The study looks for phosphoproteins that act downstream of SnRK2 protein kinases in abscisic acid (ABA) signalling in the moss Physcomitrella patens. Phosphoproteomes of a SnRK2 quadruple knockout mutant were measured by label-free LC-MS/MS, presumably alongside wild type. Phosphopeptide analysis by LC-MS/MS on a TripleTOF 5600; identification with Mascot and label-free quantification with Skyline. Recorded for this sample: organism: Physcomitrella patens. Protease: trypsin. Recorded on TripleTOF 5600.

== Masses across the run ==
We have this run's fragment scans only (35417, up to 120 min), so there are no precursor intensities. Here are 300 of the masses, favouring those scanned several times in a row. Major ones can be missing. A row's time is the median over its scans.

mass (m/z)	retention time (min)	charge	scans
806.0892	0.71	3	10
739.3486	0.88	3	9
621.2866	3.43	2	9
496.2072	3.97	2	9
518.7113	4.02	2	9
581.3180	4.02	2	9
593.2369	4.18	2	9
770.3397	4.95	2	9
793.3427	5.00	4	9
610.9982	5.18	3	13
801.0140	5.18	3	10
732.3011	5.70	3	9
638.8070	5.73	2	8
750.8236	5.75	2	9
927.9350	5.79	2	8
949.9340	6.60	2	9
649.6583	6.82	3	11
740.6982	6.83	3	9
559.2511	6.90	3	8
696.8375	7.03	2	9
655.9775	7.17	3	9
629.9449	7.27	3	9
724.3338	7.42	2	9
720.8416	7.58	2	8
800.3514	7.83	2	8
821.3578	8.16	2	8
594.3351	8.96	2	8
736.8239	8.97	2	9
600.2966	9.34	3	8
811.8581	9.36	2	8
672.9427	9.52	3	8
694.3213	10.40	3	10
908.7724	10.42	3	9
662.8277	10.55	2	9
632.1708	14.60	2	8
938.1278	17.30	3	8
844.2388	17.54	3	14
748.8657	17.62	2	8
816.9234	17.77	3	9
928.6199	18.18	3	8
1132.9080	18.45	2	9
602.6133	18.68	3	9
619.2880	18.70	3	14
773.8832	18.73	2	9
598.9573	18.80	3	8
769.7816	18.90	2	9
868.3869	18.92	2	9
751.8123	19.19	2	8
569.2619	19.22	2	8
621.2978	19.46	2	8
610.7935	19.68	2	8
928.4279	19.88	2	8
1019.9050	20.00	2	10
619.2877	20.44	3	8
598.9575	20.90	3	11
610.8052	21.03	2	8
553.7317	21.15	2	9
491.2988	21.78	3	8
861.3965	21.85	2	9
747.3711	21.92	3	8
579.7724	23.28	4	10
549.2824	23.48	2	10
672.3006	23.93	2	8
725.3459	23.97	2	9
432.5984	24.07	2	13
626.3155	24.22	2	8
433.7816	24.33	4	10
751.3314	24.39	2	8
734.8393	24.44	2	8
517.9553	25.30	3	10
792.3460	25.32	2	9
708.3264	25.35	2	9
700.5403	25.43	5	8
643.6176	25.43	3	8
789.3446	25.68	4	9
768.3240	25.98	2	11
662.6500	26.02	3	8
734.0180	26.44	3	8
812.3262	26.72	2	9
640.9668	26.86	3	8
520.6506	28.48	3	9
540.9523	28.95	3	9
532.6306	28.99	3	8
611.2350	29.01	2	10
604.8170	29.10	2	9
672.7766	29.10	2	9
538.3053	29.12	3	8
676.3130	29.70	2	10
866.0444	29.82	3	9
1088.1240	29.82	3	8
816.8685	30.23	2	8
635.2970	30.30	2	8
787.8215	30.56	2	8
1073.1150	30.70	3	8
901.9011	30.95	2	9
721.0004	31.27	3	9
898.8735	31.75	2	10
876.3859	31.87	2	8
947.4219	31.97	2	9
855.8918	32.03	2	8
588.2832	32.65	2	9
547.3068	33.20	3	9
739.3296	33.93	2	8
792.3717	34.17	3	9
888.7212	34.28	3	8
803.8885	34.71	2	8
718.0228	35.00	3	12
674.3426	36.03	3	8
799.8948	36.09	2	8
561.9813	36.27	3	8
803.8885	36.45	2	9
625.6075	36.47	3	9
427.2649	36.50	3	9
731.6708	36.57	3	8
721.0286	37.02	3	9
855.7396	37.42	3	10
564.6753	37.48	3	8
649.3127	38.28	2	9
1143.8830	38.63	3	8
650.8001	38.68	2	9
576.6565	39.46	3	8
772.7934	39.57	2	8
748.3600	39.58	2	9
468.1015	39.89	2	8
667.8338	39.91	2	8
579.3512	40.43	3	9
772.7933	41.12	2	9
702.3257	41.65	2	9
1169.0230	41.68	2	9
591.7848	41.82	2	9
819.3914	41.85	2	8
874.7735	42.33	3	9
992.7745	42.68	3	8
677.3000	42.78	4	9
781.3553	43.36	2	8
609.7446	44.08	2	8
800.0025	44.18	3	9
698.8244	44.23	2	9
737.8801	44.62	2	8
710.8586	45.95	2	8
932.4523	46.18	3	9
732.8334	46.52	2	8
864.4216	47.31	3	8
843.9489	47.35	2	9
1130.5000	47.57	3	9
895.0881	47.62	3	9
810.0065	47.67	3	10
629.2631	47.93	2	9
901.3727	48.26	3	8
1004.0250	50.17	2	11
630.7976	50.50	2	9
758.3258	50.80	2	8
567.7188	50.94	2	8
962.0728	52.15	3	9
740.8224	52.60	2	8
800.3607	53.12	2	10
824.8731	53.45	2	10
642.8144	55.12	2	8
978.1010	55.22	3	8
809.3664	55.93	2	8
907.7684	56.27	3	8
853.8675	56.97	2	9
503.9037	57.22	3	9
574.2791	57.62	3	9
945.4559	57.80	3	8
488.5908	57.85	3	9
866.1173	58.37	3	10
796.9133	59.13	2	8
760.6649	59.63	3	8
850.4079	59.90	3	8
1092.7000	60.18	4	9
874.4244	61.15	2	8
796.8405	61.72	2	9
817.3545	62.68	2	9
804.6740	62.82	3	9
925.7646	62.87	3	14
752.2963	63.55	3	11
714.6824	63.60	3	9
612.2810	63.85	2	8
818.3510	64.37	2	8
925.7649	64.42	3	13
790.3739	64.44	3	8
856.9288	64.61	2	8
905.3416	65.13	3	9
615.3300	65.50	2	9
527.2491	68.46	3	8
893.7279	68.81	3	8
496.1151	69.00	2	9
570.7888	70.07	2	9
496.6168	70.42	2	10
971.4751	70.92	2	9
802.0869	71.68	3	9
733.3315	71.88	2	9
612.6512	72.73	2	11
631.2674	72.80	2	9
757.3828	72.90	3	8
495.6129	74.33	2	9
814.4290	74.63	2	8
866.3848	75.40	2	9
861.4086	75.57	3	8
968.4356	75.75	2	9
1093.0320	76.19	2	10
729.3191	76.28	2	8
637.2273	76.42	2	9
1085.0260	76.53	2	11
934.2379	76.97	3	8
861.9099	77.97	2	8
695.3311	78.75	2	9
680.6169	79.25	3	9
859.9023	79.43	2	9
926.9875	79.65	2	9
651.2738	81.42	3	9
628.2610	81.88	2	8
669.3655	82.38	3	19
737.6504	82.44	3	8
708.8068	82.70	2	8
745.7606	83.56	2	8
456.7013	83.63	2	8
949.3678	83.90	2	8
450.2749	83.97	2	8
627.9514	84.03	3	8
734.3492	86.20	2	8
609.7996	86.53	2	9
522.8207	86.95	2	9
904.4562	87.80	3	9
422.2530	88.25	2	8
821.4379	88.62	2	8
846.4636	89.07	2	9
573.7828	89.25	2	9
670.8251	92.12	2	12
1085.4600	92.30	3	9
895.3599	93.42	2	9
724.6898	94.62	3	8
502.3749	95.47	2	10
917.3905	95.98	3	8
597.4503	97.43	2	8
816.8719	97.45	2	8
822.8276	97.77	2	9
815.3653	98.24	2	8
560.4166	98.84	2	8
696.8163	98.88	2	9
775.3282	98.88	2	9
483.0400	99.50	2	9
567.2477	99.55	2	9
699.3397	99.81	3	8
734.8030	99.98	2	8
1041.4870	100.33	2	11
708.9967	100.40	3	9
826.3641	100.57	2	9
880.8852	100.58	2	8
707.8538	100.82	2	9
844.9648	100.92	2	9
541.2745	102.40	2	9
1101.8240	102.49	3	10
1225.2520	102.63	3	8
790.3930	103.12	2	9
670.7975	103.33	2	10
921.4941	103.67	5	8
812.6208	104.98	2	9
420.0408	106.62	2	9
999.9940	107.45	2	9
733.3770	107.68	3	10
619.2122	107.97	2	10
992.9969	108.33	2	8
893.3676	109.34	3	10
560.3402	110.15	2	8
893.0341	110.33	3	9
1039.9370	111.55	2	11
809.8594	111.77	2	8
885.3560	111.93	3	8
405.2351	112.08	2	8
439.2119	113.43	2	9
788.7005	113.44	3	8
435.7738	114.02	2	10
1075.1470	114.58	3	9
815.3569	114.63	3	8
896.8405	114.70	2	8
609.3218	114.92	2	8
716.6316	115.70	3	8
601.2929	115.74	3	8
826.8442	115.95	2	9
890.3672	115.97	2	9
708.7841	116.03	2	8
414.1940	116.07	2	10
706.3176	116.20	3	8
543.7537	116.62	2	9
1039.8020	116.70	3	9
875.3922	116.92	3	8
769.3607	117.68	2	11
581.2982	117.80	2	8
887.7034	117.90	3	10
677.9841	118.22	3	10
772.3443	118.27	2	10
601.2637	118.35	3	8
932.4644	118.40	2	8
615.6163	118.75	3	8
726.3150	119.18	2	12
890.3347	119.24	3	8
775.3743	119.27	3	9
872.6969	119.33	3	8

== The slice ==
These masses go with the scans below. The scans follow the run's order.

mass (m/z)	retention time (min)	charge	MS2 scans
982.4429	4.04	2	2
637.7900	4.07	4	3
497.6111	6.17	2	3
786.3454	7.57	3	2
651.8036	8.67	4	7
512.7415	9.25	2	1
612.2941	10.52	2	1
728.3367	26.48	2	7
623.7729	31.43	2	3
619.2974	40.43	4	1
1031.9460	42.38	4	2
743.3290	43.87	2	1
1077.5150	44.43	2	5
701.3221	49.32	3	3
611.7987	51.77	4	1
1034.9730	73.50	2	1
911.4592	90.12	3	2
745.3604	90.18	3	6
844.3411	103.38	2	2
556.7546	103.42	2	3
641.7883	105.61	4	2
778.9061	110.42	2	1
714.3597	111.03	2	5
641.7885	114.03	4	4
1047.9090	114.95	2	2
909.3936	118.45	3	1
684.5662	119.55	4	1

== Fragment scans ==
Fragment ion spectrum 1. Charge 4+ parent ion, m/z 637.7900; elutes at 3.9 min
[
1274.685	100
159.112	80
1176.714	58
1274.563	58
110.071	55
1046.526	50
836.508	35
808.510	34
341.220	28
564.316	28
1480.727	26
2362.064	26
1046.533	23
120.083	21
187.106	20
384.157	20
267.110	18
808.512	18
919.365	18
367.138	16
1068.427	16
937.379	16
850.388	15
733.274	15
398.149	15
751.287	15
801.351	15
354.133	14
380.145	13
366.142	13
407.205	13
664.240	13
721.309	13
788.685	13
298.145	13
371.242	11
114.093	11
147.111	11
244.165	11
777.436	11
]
Proposed sequence: SVEMHHESMPEAHPGDNVGFNVK
Assignment confidence: probable, 90%
What each peak is: 159.112 is a2 | 110.071 is imm(H) | 1046.526 is y10 | 564.316 is y5 | 1480.727 is y14 | 2362.064 is y21 | 120.083 is imm(F) | 187.106 is b2 | 267.110 is HE internal | 919.365 is b8-H2O | 1068.427 is b9 | 937.379 is b8 | 398.149 is EMH internal | 801.351 is b22³⁺ | 721.309 is b6 | 298.145 is b3-H2O | 147.111 is y1 | 777.436 is y7

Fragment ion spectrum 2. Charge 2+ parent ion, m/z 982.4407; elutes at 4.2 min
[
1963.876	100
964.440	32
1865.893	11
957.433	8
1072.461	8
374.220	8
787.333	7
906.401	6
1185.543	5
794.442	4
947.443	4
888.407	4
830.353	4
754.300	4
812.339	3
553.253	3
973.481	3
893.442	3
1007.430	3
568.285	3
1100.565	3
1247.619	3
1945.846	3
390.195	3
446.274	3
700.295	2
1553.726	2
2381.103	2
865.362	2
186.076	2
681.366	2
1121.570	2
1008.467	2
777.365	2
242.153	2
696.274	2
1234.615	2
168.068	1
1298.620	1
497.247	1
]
Proposed sequence: LAGAAS[+79.9663]DLLDGLSM[+15.9949]YGGEK
Assignment confidence: confident, 99%
What each peak is: 1963.876 is precursor | 957.433 is y9 | 1072.461 is y10 | 787.333 is y7 | 1185.543 is y11 | 794.442 is b9-H3PO4 | 553.253 is y5 | 1007.430 is b10 | 390.195 is y4 | 700.295 is y6 | 1553.726 is y15-H3PO4 | 681.366 is b8-H3PO4 | 777.365 is y15-H3PO4²⁺ | 242.153 is b3 | 1298.620 is y12

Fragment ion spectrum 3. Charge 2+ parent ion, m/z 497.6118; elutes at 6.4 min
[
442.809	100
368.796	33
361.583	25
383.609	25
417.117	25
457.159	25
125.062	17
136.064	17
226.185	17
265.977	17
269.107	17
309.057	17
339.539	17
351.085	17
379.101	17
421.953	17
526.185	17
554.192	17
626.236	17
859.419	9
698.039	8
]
Proposed sequence: no peptide assigned

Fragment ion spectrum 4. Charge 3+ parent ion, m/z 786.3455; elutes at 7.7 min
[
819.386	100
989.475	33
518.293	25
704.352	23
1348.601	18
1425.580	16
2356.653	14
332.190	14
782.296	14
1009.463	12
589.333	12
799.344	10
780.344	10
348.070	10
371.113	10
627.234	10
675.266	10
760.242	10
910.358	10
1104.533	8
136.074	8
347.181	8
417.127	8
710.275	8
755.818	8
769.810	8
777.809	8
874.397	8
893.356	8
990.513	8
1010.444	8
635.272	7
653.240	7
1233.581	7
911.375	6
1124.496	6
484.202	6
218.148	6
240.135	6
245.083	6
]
Proposed sequence: VSNNGYM[+15.9949]QVDEDGIDDASVNAK
Assignment confidence: confident, 99%
What each peak is: 819.386 is y8 | 989.475 is y10 | 518.293 is y5 | 704.352 is y7 | 1348.601 is y13 | 1425.580 is b13 | 332.190 is y3 | 589.333 is y6 | 780.344 is precursor-H2O³⁺ | 910.358 is b8 | 1104.533 is y11 | 136.074 is imm(Y) | 417.127 is DEDG internal | 893.356 is b8-NH3 | 635.272 is b6 | 1233.581 is y12 | 218.148 is y2

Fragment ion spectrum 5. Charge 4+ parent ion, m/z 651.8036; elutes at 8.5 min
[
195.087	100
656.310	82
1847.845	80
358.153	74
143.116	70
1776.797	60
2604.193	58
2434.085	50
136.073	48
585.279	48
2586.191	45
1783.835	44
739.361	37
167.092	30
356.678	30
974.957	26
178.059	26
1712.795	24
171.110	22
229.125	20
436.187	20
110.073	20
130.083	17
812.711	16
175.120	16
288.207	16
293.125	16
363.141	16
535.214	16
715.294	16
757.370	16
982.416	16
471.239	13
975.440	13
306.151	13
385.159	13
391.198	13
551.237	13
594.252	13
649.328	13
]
Proposed sequence: GHYLNATAGT[+79.9663]C[+57.0215]EEMIKRAQFAR
Assignment confidence: probable, 90%
What each peak is: 195.087 is b2 | 656.310 is b6 | 1847.845 is y15 | 358.153 is b3 | 1776.797 is y14 | 2604.193 is precursor | 585.279 is b5 | 739.361 is b7-H2O | 167.092 is a2 | 974.957 is y16²⁺ | 229.125 is y2-NH3 | 110.073 is imm(H) | 175.120 is y1 | 757.370 is b7 | 471.239 is b4 | 391.198 is YLN internal

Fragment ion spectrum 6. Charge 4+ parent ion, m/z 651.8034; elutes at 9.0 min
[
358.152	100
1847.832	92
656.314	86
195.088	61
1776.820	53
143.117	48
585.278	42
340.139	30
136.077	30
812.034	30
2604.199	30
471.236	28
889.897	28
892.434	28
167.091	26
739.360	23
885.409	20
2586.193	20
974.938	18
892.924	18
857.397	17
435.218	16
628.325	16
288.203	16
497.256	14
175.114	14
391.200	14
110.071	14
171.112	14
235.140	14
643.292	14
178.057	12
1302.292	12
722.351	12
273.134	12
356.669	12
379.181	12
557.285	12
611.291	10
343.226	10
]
Same precursor as scan 5. The peaks in common include scan 5's b2, b3, b4, b5, b6, y14, y15 and y16²⁺.
Proposed sequence: GHYLNATAGT[+79.9663]C[+57.0215]EEMIKRAQFAR
Assignment confidence: probable, 85%
Close rivals: GHYLNAT[+79.9663]AGTC[+57.0215]EEMIKRAQFAR - unlikely, 5%
Positional isomers that this scan does not fully resolve.
What each peak is for the leading candidate: 358.152 is b3 | 1847.832 is y15 | 656.314 is b6 | 195.088 is b2 | 1776.820 is y14 | 585.278 is b5 | 340.139 is b3-H2O | 136.077 is imm(Y) | 2604.199 is precursor | 471.236 is b4 | 167.091 is a2 | 739.360 is b7-H2O | 885.409 is b9 | 974.938 is y16²⁺ | 628.325 is a6 | 391.200 is YLN internal | 110.071 is imm(H) | 379.181 is b7²⁺ | 557.285 is a5

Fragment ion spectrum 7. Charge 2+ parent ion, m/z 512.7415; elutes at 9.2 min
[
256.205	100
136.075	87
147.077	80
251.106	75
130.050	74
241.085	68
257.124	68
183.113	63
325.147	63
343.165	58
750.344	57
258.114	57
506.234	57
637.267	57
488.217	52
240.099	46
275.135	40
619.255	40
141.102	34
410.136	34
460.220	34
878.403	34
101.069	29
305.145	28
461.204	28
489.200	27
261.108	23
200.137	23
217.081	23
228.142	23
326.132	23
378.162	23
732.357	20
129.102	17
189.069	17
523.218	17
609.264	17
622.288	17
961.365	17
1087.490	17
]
Proposed sequence: QVDYMIQQ
Assignment confidence: confident, 99%
What each peak is: 136.075 is imm(Y) | 147.077 is y1 | 130.050 is y1-NH3 | 257.124 is y2-H2O | 325.147 is b3-H2O | 343.165 is b3 | 750.344 is b6 | 506.234 is b4 | 637.267 is b5 | 488.217 is b4-H2O | 275.135 is y2 | 619.255 is b5-H2O | 410.136 is DYM internal | 878.403 is b7 | 101.069 is a1 | 489.200 is b4-NH3 | 200.137 is a2 | 326.132 is b3-NH3

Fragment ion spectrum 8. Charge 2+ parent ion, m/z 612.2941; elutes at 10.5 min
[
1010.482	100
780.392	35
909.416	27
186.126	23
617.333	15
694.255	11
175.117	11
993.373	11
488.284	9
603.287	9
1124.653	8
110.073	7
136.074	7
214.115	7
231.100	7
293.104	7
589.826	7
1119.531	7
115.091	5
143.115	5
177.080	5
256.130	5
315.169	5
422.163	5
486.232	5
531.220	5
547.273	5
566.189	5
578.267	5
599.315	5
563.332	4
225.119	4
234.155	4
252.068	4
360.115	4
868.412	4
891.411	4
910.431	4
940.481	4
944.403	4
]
Proposed sequence: NVTEYEELAR
Assignment confidence: probable, 90%
What each peak is: 1010.482 is y8 | 780.392 is y6 | 909.416 is y7 | 186.126 is a2 | 617.333 is y5 | 175.117 is y1 | 488.284 is y4 | 603.287 is precursor-H2O²⁺ | 136.074 is imm(Y) | 214.115 is b2 | 231.100 is TE internal | 315.169 is b3 | 599.315 is y5-H2O | 891.411 is y7-H2O

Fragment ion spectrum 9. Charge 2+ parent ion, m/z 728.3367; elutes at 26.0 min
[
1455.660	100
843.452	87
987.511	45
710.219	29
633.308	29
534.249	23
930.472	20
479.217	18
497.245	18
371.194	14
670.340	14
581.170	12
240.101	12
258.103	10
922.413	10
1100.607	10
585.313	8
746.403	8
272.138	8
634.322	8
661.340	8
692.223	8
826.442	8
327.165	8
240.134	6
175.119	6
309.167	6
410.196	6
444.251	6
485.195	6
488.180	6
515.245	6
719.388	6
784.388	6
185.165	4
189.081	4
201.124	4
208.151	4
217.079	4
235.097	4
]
Proposed sequence: S[+79.9663]TSLGSPIVGGMNR
Assignment confidence: possible, 40%
Close rivals: STS[+79.9663]LGSPIVGGMNR - unlikely, 35%; ST[+79.9663]SLGSPIVGGMNR - unlikely, 20%
Positional isomers that this scan does not fully resolve.
What each peak is for the leading candidate: 1455.660 is precursor | 843.452 is y8 | 987.511 is y10 | 633.308 is y6 | 534.249 is y5 | 930.472 is y9 | 371.194 is b4-H3PO4 | 922.413 is b9 | 1100.607 is y11 | 585.313 is y12-H2O²⁺ | 746.403 is y7 | 272.138 is y2-NH3 | 175.119 is y1 | 515.245 is b6-H3PO4 | 201.124 is SL internal

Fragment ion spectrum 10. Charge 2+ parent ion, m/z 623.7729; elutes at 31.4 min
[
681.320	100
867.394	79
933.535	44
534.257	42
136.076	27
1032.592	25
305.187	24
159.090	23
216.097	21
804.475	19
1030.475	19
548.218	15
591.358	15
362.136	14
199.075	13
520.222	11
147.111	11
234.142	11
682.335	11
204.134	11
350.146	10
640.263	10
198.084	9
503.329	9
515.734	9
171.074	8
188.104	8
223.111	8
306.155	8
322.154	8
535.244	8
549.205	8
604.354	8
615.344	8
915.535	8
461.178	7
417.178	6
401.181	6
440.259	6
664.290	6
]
Proposed sequence: ESYWFNDTGK
Assignment confidence: confident, 99%
What each peak is: 681.320 is y6 | 867.394 is y7 | 534.257 is y5 | 136.076 is imm(Y) | 305.187 is y3 | 159.090 is imm(W) | 1030.475 is y8 | 548.218 is b4-H2O | 362.136 is b3-H2O | 199.075 is b2-H2O | 147.111 is y1 | 204.134 is y2 | 515.734 is y8²⁺ | 664.290 is y6-NH3

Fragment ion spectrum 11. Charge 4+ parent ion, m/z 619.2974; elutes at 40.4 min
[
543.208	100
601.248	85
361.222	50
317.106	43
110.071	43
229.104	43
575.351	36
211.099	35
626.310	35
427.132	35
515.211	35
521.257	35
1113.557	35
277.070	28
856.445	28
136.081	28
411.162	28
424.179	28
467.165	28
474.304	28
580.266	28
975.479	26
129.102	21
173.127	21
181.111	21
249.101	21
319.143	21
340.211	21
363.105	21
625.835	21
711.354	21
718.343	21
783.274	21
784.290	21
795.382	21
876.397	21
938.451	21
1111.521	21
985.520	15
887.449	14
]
Proposed sequence: KDSSIGDLAS[+79.9663]VAHQEGSHTISVR
Assignment confidence: likely, 65%
Close rivals: KDSS[+79.9663]IGDLASVAHQEGSHTISVR - unlikely, 10%; KDS[+79.9663]SIGDLASVAHQEGSHTISVR - unlikely, 10%
Positional isomers that this scan does not fully resolve.
What each peak is for the leading candidate: 361.222 is y3 | 110.071 is imm(H) | 575.351 is y5 | 1113.557 is y10 | 474.304 is y4 | 181.111 is y3²⁺ | 985.520 is y9 | 887.449 is b9

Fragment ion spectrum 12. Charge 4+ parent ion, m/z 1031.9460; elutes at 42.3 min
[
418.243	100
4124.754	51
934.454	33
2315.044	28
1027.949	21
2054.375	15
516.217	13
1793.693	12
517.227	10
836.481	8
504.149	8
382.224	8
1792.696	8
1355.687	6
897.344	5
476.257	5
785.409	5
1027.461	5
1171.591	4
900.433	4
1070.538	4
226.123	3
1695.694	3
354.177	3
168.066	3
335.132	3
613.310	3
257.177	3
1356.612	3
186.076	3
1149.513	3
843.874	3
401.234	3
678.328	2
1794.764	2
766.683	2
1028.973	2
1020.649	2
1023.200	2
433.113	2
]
Proposed sequence: QPS[+79.9663]GAFESSHM[+15.9949]GGVDGGLPQQSSTGC[+57.0215]NPSTGIDTAHGPFR
Assignment confidence: probable, 90%
What each peak is: 4124.754 is precursor | 2315.044 is y22 | 1793.693 is b18-NH3 | 504.149 is b5-NH3 | 1792.696 is b18-H2O | 1355.687 is y13 | 897.344 is b18-NH3²⁺ | 476.257 is y4 | 785.409 is y7 | 1027.461 is precursor-H2O⁴⁺ | 1171.591 is y11 | 900.433 is y8 | 1070.538 is y10 | 226.123 is b2 | 354.177 is PQQ internal | 613.310 is y5 | 1149.513 is y22-NH3²⁺ | 843.874 is y16²⁺ | 678.328 is y13²⁺ | 433.113 is b4-NH3

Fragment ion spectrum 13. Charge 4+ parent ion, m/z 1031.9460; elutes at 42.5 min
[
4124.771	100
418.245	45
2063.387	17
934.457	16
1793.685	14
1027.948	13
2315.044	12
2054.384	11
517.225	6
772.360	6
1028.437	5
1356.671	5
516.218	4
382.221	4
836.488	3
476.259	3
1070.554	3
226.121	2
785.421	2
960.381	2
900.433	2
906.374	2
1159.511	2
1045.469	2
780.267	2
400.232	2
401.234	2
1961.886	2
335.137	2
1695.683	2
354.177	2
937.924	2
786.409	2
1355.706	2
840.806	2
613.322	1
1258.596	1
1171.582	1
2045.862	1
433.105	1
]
Same precursor as scan 12 and at about the same time. Shared peaks include scan 12's b2, y4, y5, y7, y8, y10, y11 and y22.
Proposed sequence: QPS[+79.9663]GAFESSHM[+15.9949]GGVDGGLPQQSSTGC[+57.0215]NPSTGIDTAHGPFR
Assignment confidence: likely, 70%
Close rivals: QPSGAFES[+79.9663]SHM[+15.9949]GGVDGGLPQQSSTGC[+57.0215]NPSTGIDTAHGPFR - unlikely, 10%; QPSGAFESS[+79.9663]HM[+15.9949]GGVDGGLPQQSSTGC[+57.0215]NPSTGIDTAHGPFR - unlikely, 10%
Positional isomers that this scan does not fully resolve.
What each peak is for the leading candidate: 4124.771 is precursor | 1793.685 is b18-NH3 | 2315.044 is y22 | 772.360 is y22³⁺ | 476.259 is y4 | 1070.554 is y10 | 226.121 is b2 | 785.421 is y7 | 900.433 is y8 | 1045.469 is y20²⁺ | 780.267 is b7-NH3 | 1961.886 is y19 | 937.924 is y18²⁺ | 840.806 is b17-NH3²⁺ | 613.322 is y5 | 1258.596 is y12 | 1171.582 is y11 | 433.105 is b4-NH3

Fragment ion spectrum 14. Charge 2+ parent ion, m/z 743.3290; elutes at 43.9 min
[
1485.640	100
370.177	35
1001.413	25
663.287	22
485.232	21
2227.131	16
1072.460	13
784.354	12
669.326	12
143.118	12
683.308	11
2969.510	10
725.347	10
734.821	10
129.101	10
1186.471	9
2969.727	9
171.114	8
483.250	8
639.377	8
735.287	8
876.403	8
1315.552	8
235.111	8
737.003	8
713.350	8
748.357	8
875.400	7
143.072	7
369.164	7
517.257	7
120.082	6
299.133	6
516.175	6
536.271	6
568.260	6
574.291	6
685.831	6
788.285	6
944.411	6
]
Proposed sequence: AVENAGC[+57.0215]DWIHVD
Assignment confidence: probable, 90%
What each peak is: 1485.640 is precursor | 370.177 is y3 | 1001.413 is y8 | 485.232 is b5 | 1072.460 is y9 | 784.354 is y6 | 669.326 is y5 | 143.118 is a2 | 734.821 is precursor-NH3²⁺ | 171.114 is b2 | 483.250 is y4 | 1315.552 is y11 | 944.411 is y7

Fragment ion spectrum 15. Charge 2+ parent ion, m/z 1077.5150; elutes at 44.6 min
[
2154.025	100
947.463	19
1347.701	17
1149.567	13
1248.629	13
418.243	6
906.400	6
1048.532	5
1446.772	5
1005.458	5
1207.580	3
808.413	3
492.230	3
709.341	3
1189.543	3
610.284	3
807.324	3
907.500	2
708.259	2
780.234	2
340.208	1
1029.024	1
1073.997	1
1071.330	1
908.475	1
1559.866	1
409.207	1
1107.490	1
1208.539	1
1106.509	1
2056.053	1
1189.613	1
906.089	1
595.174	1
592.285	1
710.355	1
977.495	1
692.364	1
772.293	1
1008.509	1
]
Proposed sequence: SNS[+79.9663]PELVVVTTPGTTVSEEK
Assignment confidence: likely, 70%
Close rivals: S[+79.9663]NSPELVVVTTPGTTVSEEK - unlikely, 20%
Positional isomers that this scan does not fully resolve.
What each peak is for the leading candidate: 2154.025 is precursor | 947.463 is y9 | 1347.701 is y13 | 1149.567 is y11 | 1248.629 is y12 | 906.400 is b8 | 1048.532 is y10 | 1446.772 is y14 | 1005.458 is b9 | 1207.580 is b11 | 808.413 is b8-H3PO4 | 492.230 is y4 | 709.341 is b7-H3PO4 | 1189.543 is b11-H2O | 610.284 is b6-H3PO4 | 807.324 is b7 | 907.500 is b9-H3PO4 | 708.259 is b6 | 1559.866 is y15 | 1106.509 is b10 | 595.174 is b5

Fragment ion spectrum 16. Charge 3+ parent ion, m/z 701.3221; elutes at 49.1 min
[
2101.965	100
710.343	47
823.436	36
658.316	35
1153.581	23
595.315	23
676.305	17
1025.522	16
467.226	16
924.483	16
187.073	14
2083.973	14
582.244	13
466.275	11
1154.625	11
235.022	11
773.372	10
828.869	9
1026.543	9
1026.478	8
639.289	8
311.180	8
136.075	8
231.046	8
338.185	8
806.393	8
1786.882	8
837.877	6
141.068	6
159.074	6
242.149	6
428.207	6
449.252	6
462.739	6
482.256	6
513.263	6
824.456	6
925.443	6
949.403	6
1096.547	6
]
Proposed sequence: GELQC[+305.0682]IGATTLDEYRK
Assignment confidence: possible, 45%
Close rivals: GELQC[+305.0682]IGATTIDEYRK - possible, 45%
These differ only by I and L, which have the same mass.
What each peak is for the leading candidate: 710.343 is y5 | 823.436 is y6 | 1153.581 is y10 | 595.315 is y4 | 1025.522 is y8 | 924.483 is y7 | 187.073 is b2 | 466.275 is y3 | 828.869 is y12-H2O²⁺ | 136.075 is imm(Y) | 806.393 is y6-NH3 | 837.877 is y12²⁺ | 159.074 is a2 | 242.149 is LQ internal | 428.207 is b4 | 449.252 is y3-NH3 | 462.739 is y7²⁺ | 513.263 is y8²⁺ | 1096.547 is y9

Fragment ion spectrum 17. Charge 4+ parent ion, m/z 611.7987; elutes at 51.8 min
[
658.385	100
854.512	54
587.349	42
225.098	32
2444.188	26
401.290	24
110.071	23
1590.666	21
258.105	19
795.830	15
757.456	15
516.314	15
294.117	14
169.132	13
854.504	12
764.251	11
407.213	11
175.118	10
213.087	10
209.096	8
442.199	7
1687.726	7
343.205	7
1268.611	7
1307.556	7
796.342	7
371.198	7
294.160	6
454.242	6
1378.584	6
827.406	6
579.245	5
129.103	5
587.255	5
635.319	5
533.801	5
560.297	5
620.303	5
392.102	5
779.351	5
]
Proposed sequence: SHS[+79.9663]ISGDLHGVHAPDPVAADIIR
Assignment confidence: probable, 90%
Close rivals: SHSIS[+79.9663]GDLHGVHAPDPVAADIIR - unlikely, 5%
Positional isomers that this scan does not fully resolve.
What each peak is for the leading candidate: 658.385 is y6 | 854.512 is y8 | 587.349 is y5 | 225.098 is b2 | 401.290 is y3 | 110.071 is imm(H) | 1590.666 is b15 | 795.830 is b15²⁺ | 757.456 is y7 | 516.314 is y4 | 294.117 is b3-H3PO4 | 764.251 is b7 | 175.118 is y1 | 213.087 is PD internal | 1687.726 is b16 | 1307.556 is b12 | 1378.584 is b13 | 533.801 is y10²⁺ | 392.102 is b3

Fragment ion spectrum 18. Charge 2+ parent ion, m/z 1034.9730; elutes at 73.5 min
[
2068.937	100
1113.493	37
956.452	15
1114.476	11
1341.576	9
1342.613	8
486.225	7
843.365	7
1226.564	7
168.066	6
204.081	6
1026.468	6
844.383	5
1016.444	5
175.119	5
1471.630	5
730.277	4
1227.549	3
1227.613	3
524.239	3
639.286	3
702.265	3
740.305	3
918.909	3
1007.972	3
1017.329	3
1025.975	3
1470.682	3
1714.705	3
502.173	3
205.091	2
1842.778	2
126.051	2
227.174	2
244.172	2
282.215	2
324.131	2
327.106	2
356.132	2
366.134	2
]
Proposed sequence: IIEGDAEDLPFETDYADR
Assignment confidence: probable, 90%
What each peak is: 2068.937 is precursor | 1113.493 is y9 | 956.452 is b9 | 1341.576 is y11 | 843.365 is b8 | 1226.564 is y10 | 1026.468 is precursor-NH3²⁺ | 1016.444 is y8 | 175.119 is y1 | 524.239 is y4 | 1025.975 is precursor-H2O²⁺ | 1842.778 is y16 | 227.174 is b2

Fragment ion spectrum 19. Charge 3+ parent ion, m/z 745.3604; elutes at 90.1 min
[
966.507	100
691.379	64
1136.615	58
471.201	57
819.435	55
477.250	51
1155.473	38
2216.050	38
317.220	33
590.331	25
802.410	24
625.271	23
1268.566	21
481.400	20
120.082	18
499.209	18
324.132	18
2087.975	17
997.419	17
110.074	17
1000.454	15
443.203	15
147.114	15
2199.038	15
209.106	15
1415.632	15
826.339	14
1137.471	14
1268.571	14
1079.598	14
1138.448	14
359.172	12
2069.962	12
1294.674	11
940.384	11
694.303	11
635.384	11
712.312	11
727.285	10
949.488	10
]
Proposed sequence: HADFPGSNNGTGLFQTIC[+57.0215]GLK
Assignment confidence: confident, 99%
What each peak is: 966.507 is y8 | 691.379 is y6 | 1136.615 is y10 | 471.201 is b4 | 819.435 is y7 | 477.250 is y4 | 1155.473 is b12 | 317.220 is y3 | 590.331 is y5 | 802.410 is y7-NH3 | 625.271 is b6 | 1268.566 is b13 | 120.082 is imm(F) | 499.209 is b10²⁺ | 324.132 is b3 | 2087.975 is b20 | 997.419 is b10 | 110.074 is imm(H) | 443.203 is a4 | 147.114 is y1 | 209.106 is b2 | 1415.632 is b14 | 826.339 is b8 | 1137.471 is b12-H2O | 1079.598 is y9 | 1138.448 is b12-NH3 | 2069.962 is b20-H2O | 1294.674 is y12 | 940.384 is b9 | 694.303 is b7-H2O | 712.312 is b7 | 949.488 is y8-NH3

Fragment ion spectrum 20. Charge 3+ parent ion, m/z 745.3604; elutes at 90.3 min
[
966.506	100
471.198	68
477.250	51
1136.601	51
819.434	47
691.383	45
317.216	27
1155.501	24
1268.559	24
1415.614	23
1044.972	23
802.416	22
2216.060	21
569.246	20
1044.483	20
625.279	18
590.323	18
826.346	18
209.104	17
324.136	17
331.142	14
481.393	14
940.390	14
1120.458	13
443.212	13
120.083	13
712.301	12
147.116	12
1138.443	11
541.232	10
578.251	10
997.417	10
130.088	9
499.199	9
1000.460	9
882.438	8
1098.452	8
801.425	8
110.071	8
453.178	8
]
The same precursor as scan 19 and at about the same time. Recurring here: scan 19's y1, y3, y4, y5, y6, y7, y8 and y10.
Proposed sequence: HADFPGSNNGTGLFQTIC[+57.0215]GLK
Assignment confidence: confident, 99%
What each peak is: 966.506 is y8 | 471.198 is b4 | 477.250 is y4 | 1136.601 is y10 | 819.434 is y7 | 691.383 is y6 | 317.216 is y3 | 1155.501 is b12 | 1268.559 is b13 | 1415.614 is b14 | 802.416 is y7-NH3 | 569.246 is b12-H2O²⁺ | 1044.483 is b20²⁺ | 625.279 is b6 | 590.323 is y5 | 826.346 is b8 | 209.104 is b2 | 324.136 is b3 | 331.142 is IC[+57.0215]G internal | 940.390 is b9 | 120.083 is imm(F) | 712.301 is b7 | 147.116 is y1 | 1138.443 is b12-NH3 | 578.251 is b12²⁺ | 997.417 is b10 | 130.088 is y1-NH3 | 882.438 is y17²⁺ | 1098.452 is b11 | 801.425 is y7-H2O | 110.071 is imm(H)

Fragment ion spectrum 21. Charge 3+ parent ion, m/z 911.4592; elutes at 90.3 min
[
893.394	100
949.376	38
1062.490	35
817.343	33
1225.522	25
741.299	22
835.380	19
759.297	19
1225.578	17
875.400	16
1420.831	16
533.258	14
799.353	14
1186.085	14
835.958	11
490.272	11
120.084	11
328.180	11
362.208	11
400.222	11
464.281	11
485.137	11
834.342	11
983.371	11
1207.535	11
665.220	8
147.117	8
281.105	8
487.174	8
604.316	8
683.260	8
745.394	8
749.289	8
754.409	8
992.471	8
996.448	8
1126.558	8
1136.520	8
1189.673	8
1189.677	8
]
Proposed sequence: APITVGDKIPDVTLSYLDDDNQSQK
Assignment confidence: probable, 90%
What each peak is: 949.376 is y8 | 1062.490 is y9 | 817.343 is y7-NH3 | 1225.522 is y10 | 1420.831 is b14 | 1186.085 is b22²⁺ | 835.958 is b16²⁺ | 490.272 is y4 | 362.208 is y3 | 400.222 is VGDK internal | 464.281 is b5-H2O | 1207.535 is y10-H2O | 604.316 is y5 | 754.409 is b15²⁺ | 1189.673 is b12-NH3

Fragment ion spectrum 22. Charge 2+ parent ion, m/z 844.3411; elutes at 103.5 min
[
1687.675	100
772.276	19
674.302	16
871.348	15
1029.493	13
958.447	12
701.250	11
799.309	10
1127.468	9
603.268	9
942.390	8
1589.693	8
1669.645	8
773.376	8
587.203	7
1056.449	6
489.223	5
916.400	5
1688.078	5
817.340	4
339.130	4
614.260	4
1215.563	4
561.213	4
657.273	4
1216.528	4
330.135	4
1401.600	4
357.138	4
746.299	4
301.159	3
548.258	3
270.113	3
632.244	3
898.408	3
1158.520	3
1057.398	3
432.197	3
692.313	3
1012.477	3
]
Proposed sequence: ESASGEANAVANGMGS[+79.9663]R
Assignment confidence: confident, 99%
What each peak is: 1687.675 is precursor | 772.276 is y7 | 674.302 is y7-H3PO4 | 871.348 is y8 | 1029.493 is y11-H3PO4 | 958.447 is y10-H3PO4 | 701.250 is y6 | 799.309 is b9-H2O | 1127.468 is y11 | 603.268 is y6-H3PO4 | 942.390 is y9 | 773.376 is y8-H3PO4 | 587.203 is y5 | 1056.449 is y10 | 489.223 is y5-H3PO4 | 916.400 is b10 | 817.340 is b9 | 1215.563 is y13-H3PO4 | 561.213 is b6 | 657.273 is y13²⁺ | 357.138 is b4-H2O | 746.299 is b8 | 301.159 is y3-H3PO4 | 270.113 is b3-H2O | 632.244 is b7 | 898.408 is b10-H2O | 1158.520 is b13 | 432.197 is y4-H3PO4

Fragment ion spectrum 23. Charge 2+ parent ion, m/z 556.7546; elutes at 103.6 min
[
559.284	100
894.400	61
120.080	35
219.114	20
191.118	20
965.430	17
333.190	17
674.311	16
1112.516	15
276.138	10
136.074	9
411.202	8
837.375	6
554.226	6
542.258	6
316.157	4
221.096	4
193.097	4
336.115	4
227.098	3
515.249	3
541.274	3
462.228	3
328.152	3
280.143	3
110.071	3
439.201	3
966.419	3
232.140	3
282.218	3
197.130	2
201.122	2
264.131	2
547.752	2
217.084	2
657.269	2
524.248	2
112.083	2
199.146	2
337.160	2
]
Proposed sequence: FAGYDPETGR
Assignment confidence: confident, 99%
What each peak is: 559.284 is y5 | 894.400 is y8 | 120.080 is imm(F) | 219.114 is b2 | 191.118 is a2 | 965.430 is y9 | 333.190 is y3 | 674.311 is y6 | 276.138 is b3 | 136.074 is imm(Y) | 411.202 is a4 | 837.375 is y7 | 554.226 is b5 | 542.258 is y5-NH3 | 316.157 is y3-NH3 | 541.274 is y5-H2O | 462.228 is y4 | 328.152 is PET internal | 280.143 is y5²⁺ | 439.201 is b4 | 232.140 is y2 | 547.752 is precursor-H2O²⁺

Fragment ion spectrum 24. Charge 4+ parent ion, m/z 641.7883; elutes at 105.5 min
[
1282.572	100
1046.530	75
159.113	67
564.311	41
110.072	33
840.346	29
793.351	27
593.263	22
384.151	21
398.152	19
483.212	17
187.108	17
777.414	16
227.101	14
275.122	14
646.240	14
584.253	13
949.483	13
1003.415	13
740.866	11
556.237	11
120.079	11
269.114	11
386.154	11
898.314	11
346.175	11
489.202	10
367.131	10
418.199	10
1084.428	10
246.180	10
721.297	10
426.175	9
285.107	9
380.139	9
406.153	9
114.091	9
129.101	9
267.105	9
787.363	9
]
Against scan 1, the neutral mass is about 15.99 Da heavier. The peaks in common include scan 1's b2, b6, y5 and y10. Shifted by that mass: that scan's b9 to 1084.428.
Proposed sequence: SVEMHHESM[+15.9949]PEAHPGDNVGFNVK
Assignment confidence: likely, 70%
Close rivals: SVEM[+15.9949]HHESMPEAHPGDNVGFNVK - unlikely, 15%
Positional isomers that this scan does not fully resolve.
What each peak is for the leading candidate: 1282.572 is precursor²⁺ | 1046.530 is y10 | 159.113 is a2 | 564.311 is y5 | 110.072 is imm(H) | 793.351 is y21³⁺ | 384.151 is PGDN internal | 398.152 is EMH internal | 187.108 is b2 | 777.414 is y7 | 227.101 is PE internal | 584.253 is b5 | 949.483 is y9 | 740.866 is y14²⁺ | 120.079 is imm(F) | 1084.428 is b9 | 246.180 is y2 | 721.297 is b6 | 380.139 is EMH-H2O internal | 129.101 is y1-H2O

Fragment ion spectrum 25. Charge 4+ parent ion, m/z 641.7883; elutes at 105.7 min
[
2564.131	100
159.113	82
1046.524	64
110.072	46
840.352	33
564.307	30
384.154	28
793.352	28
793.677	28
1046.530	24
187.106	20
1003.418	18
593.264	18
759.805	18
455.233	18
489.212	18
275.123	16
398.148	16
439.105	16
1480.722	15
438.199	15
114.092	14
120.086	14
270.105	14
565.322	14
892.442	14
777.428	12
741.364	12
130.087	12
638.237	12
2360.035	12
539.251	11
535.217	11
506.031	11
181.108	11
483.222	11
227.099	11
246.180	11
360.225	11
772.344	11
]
Proposed sequence: SVEMHHESM[+15.9949]PEAHPGDNVGFNVK
Assignment confidence: possible, 45%
Close rivals: SVEM[+15.9949]HHESMPEAHPGDNVGFNVK - possible, 40%
Positional isomers that this scan does not fully resolve.
What each peak is for the leading candidate: 2564.131 is precursor | 159.113 is a2 | 1046.524 is y10 | 110.072 is imm(H) | 564.307 is y5 | 793.352 is y21³⁺ | 187.106 is b2 | 759.805 is b13²⁺ | 275.123 is HH internal | 398.148 is EMH internal | 1480.722 is y14 | 892.442 is y8 | 777.428 is y7 | 130.087 is y1-NH3 | 2360.035 is y21-H2O | 483.222 is PGDNV internal | 246.180 is y2 | 360.225 is y3

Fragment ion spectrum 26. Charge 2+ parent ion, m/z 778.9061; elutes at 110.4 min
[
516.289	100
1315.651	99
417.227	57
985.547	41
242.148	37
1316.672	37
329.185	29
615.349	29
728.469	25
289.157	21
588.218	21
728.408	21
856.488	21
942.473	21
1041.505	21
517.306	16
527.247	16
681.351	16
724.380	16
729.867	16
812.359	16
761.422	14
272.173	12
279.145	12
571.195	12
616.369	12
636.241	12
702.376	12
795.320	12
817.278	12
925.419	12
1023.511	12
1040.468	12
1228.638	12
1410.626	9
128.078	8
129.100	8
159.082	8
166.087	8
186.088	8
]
Proposed sequence: IQSNEEQLVVQNR
Assignment confidence: confident, 99%
What each peak is: 516.289 is y4 | 1315.651 is y11 | 417.227 is y3 | 985.547 is y8 | 242.148 is b2 | 329.185 is b3 | 615.349 is y5 | 289.157 is y2 | 856.488 is y7 | 1041.505 is b9 | 925.419 is b8-NH3 | 1023.511 is b9-H2O | 1228.638 is y10

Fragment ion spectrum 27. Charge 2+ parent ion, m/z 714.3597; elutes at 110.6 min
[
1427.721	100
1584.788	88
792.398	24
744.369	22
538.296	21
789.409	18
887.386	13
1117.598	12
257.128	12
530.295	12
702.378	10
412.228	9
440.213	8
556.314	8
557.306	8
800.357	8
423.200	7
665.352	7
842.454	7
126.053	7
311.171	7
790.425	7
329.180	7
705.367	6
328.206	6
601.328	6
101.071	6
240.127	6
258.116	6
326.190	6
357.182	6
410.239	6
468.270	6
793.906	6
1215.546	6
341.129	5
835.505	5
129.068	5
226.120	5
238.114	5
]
Proposed sequence: LVGTGISTAGS[+79.9663]TGVK
Assignment confidence: possible, 60%
Close rivals: LVGTGISTAGST[+79.9663]GVK - unlikely, 30%
Positional isomers that this scan does not fully resolve.
What each peak is for the leading candidate: 1427.721 is precursor | 789.409 is y9-H3PO4 | 887.386 is y9 | 1117.598 is y13-H3PO4 | 530.295 is y6-H3PO4 | 702.378 is y8-H3PO4 | 800.357 is y8 | 705.367 is precursor-H2O²⁺ | 601.328 is y7-H3PO4 | 410.239 is b5-H2O | 1215.546 is y13

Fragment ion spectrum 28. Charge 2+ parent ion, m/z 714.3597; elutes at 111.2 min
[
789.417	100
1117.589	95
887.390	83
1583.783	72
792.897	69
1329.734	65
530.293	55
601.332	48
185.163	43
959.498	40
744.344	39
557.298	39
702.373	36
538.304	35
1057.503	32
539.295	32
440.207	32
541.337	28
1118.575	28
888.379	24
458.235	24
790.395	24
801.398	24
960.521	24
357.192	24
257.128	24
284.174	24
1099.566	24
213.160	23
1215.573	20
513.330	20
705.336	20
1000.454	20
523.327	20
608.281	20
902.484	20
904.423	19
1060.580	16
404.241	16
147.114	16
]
Proposed sequence: LVGTGISTAGS[+79.9663]TGVK
Assignment confidence: likely, 70%
Close rivals: LVGTGISTAGST[+79.9663]GVK - unlikely, 30%
Positional isomers that this scan does not fully resolve.
What each peak is for the leading candidate: 789.417 is y9-H3PO4 | 1117.589 is y13-H3PO4 | 887.390 is y9 | 530.293 is y6-H3PO4 | 601.332 is y7-H3PO4 | 185.163 is a2 | 959.498 is y11-H3PO4 | 702.373 is y8-H3PO4 | 1057.503 is y11 | 541.337 is b6 | 213.160 is b2 | 1215.573 is y13 | 1000.454 is y10 | 523.327 is b6-H2O | 608.281 is y13²⁺ | 902.484 is y10-H3PO4 | 1060.580 is y12-H3PO4 | 147.114 is y1

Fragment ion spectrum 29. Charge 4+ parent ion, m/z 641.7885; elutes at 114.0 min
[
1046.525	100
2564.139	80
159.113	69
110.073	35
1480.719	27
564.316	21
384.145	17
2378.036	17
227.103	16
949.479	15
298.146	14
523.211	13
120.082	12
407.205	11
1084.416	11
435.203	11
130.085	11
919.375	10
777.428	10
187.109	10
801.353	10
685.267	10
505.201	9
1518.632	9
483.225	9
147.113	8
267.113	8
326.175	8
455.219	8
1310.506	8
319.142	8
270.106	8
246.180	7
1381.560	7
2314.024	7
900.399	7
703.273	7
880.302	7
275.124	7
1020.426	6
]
Compared with scan 1, the neutral mass is about 15.99 Da heavier. Shared peaks include scan 1's b2, y1, y5, y7, y10 and y14. Moved by the same mass: scan 1's b9 to 1084.416, y21 to 2378.036.
Proposed sequence: SVEMHHESM[+15.9949]PEAHPGDNVGFNVK
Assignment confidence: likely, 70%
Close rivals: SVEM[+15.9949]HHESMPEAHPGDNVGFNVK - unlikely, 15%
Positional isomers that this scan does not fully resolve.
What each peak is for the leading candidate: 1046.525 is y10 | 2564.139 is precursor | 159.113 is a2 | 110.073 is imm(H) | 1480.719 is y14 | 564.316 is y5 | 2378.036 is y21 | 227.103 is PE internal | 949.479 is y9 | 298.146 is b3-H2O | 120.082 is imm(F) | 1084.416 is b9 | 435.203 is PEAH internal | 130.085 is y1-NH3 | 919.375 is b8-H2O | 777.428 is y7 | 187.109 is b2 | 1518.632 is b13 | 483.225 is PGDNV internal | 147.113 is y1 | 1310.506 is b11 | 319.142 is GFN internal | 246.180 is y2 | 1381.560 is b12 | 2314.024 is y21-CH4SO | 275.124 is HH internal | 1020.426 is b19-H2O²⁺

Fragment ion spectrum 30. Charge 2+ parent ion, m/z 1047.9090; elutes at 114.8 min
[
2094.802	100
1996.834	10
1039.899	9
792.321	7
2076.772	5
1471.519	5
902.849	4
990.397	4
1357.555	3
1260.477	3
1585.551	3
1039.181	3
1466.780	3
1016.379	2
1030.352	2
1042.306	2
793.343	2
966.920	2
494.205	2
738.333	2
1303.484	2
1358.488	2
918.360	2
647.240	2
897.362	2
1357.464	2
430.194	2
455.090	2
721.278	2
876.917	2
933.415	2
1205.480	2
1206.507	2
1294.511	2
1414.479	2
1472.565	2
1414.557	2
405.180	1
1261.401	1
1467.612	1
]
Proposed sequence: YQAFNGGPPM[+15.9949]GS[+79.9663]PSNGM[+15.9949]DR
Assignment confidence: probable, 90%
What each peak is: 2094.802 is precursor | 792.321 is y7 | 1471.519 is y14 | 1585.551 is y15 | 494.205 is y4 | 738.333 is b7 | 1303.484 is b12 | 918.360 is y9-H3PO4 | 1205.480 is b12-H3PO4

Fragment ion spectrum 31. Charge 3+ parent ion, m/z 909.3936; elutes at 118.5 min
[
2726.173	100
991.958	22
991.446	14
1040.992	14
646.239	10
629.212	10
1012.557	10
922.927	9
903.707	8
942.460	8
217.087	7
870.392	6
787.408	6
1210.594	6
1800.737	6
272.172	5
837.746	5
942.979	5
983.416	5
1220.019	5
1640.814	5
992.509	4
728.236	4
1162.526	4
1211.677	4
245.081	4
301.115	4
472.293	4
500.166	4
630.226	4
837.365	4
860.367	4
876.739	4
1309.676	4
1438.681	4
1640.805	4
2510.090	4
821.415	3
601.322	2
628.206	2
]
Proposed sequence: SEADNEVNETTEVES[+79.9663]PKGEEISPR
Assignment confidence: probable, 95%
What each peak is: 2726.173 is precursor | 991.446 is y17²⁺ | 1040.992 is y18²⁺ | 646.239 is b6 | 629.212 is b6-NH3 | 1012.557 is y9 | 903.707 is precursor-NH3³⁺ | 942.460 is y17-H3PO4²⁺ | 217.087 is b2 | 787.408 is y7 | 1210.594 is y11-H3PO4 | 272.172 is y2 | 1220.019 is y21²⁺ | 1640.814 is y15-H3PO4 | 1162.526 is y20²⁺ | 301.115 is ADN internal | 472.293 is y4 | 500.166 is b5-NH3 | 876.739 is precursor-H3PO4³⁺ | 1309.676 is y12-H3PO4 | 2510.090 is y22 | 601.322 is y5

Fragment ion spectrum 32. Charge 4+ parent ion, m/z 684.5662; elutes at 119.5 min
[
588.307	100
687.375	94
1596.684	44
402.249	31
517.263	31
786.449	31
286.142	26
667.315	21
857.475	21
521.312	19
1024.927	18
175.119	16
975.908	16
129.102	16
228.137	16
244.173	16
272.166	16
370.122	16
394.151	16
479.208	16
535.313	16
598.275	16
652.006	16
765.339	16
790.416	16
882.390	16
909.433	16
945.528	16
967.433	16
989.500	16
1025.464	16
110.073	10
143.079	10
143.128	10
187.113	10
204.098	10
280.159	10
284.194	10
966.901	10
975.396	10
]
Proposed sequence: RSLS[+79.9663]HTSKDDDQEDPSAVVADVQR
Assignment confidence: unlikely, 25%
Close rivals: RSLSHTS[+79.9663]KDDDQEDPSAVVADVQR - unlikely, 25%; RS[+79.9663]LSHTSKDDDQEDPSAVVADVQR - unlikely, 20%; RSLSHT[+79.9663]SKDDDQEDPSAVVADVQR - unlikely, 15%
Positional isomers that this scan does not fully resolve.
What each peak is for the leading candidate: 588.307 is y5 | 687.375 is y6 | 1596.684 is b14-H3PO4 | 402.249 is y3 | 517.263 is y4 | 786.449 is y7 | 286.142 is y5-NH3²⁺ | 857.475 is y8 | 1024.927 is b18²⁺ | 175.119 is y1 | 1025.464 is b19-H3PO4²⁺ | 110.073 is imm(H) | 966.901 is b17-NH3²⁺ | 975.396 is b17²⁺

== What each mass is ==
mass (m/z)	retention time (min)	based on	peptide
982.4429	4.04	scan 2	LAGAAS[+79.9663]DLLDGLSM[+15.9949]YGGEK
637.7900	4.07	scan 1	SVEMHHESMPEAHPGDNVGFNVK
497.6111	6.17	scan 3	unlabelled
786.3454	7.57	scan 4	VSNNGYM[+15.9949]QVDEDGIDDASVNAK
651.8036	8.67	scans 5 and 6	GHYLNATAGT[+79.9663]C[+57.0215]EEMIKRAQFAR
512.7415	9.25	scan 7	QVDYMIQQ
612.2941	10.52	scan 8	NVTEYEELAR
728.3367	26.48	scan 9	S[+79.9663]TSLGSPIVGGMNR (site uncertain)
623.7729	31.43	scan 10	ESYWFNDTGK
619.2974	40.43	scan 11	KDSSIGDLAS[+79.9663]VAHQEGSHTISVR (site uncertain)
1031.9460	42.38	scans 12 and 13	QPS[+79.9663]GAFESSHM[+15.9949]GGVDGGLPQQSSTGC[+57.0215]NPSTGIDTAHGPFR
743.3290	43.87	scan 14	AVENAGC[+57.0215]DWIHVD
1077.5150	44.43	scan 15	SNS[+79.9663]PELVVVTTPGTTVSEEK (site uncertain)
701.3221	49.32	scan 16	GELQC[+305.0682]IGATTLDEYRK (I or L uncertain)
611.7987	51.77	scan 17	SHS[+79.9663]ISGDLHGVHAPDPVAADIIR (site uncertain)
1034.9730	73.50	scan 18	IIEGDAEDLPFETDYADR
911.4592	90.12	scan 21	APITVGDKIPDVTLSYLDDDNQSQK
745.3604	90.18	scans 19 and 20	HADFPGSNNGTGLFQTIC[+57.0215]GLK
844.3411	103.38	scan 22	ESASGEANAVANGMGS[+79.9663]R
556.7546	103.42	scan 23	FAGYDPETGR
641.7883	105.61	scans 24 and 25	SVEMHHESM[+15.9949]PEAHPGDNVGFNVK (site uncertain)
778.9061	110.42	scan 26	IQSNEEQLVVQNR
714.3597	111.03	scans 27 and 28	LVGTGISTAGS[+79.9663]TGVK (site uncertain)
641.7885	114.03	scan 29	SVEMHHESM[+15.9949]PEAHPGDNVGFNVK (site uncertain)
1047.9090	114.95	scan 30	YQAFNGGPPM[+15.9949]GS[+79.9663]PSNGM[+15.9949]DR
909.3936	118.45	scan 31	SEADNEVNETTEVES[+79.9663]PKGEEISPR
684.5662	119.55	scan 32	RSLS[+79.9663]HTSKDDDQEDPSAVVADVQR (site uncertain)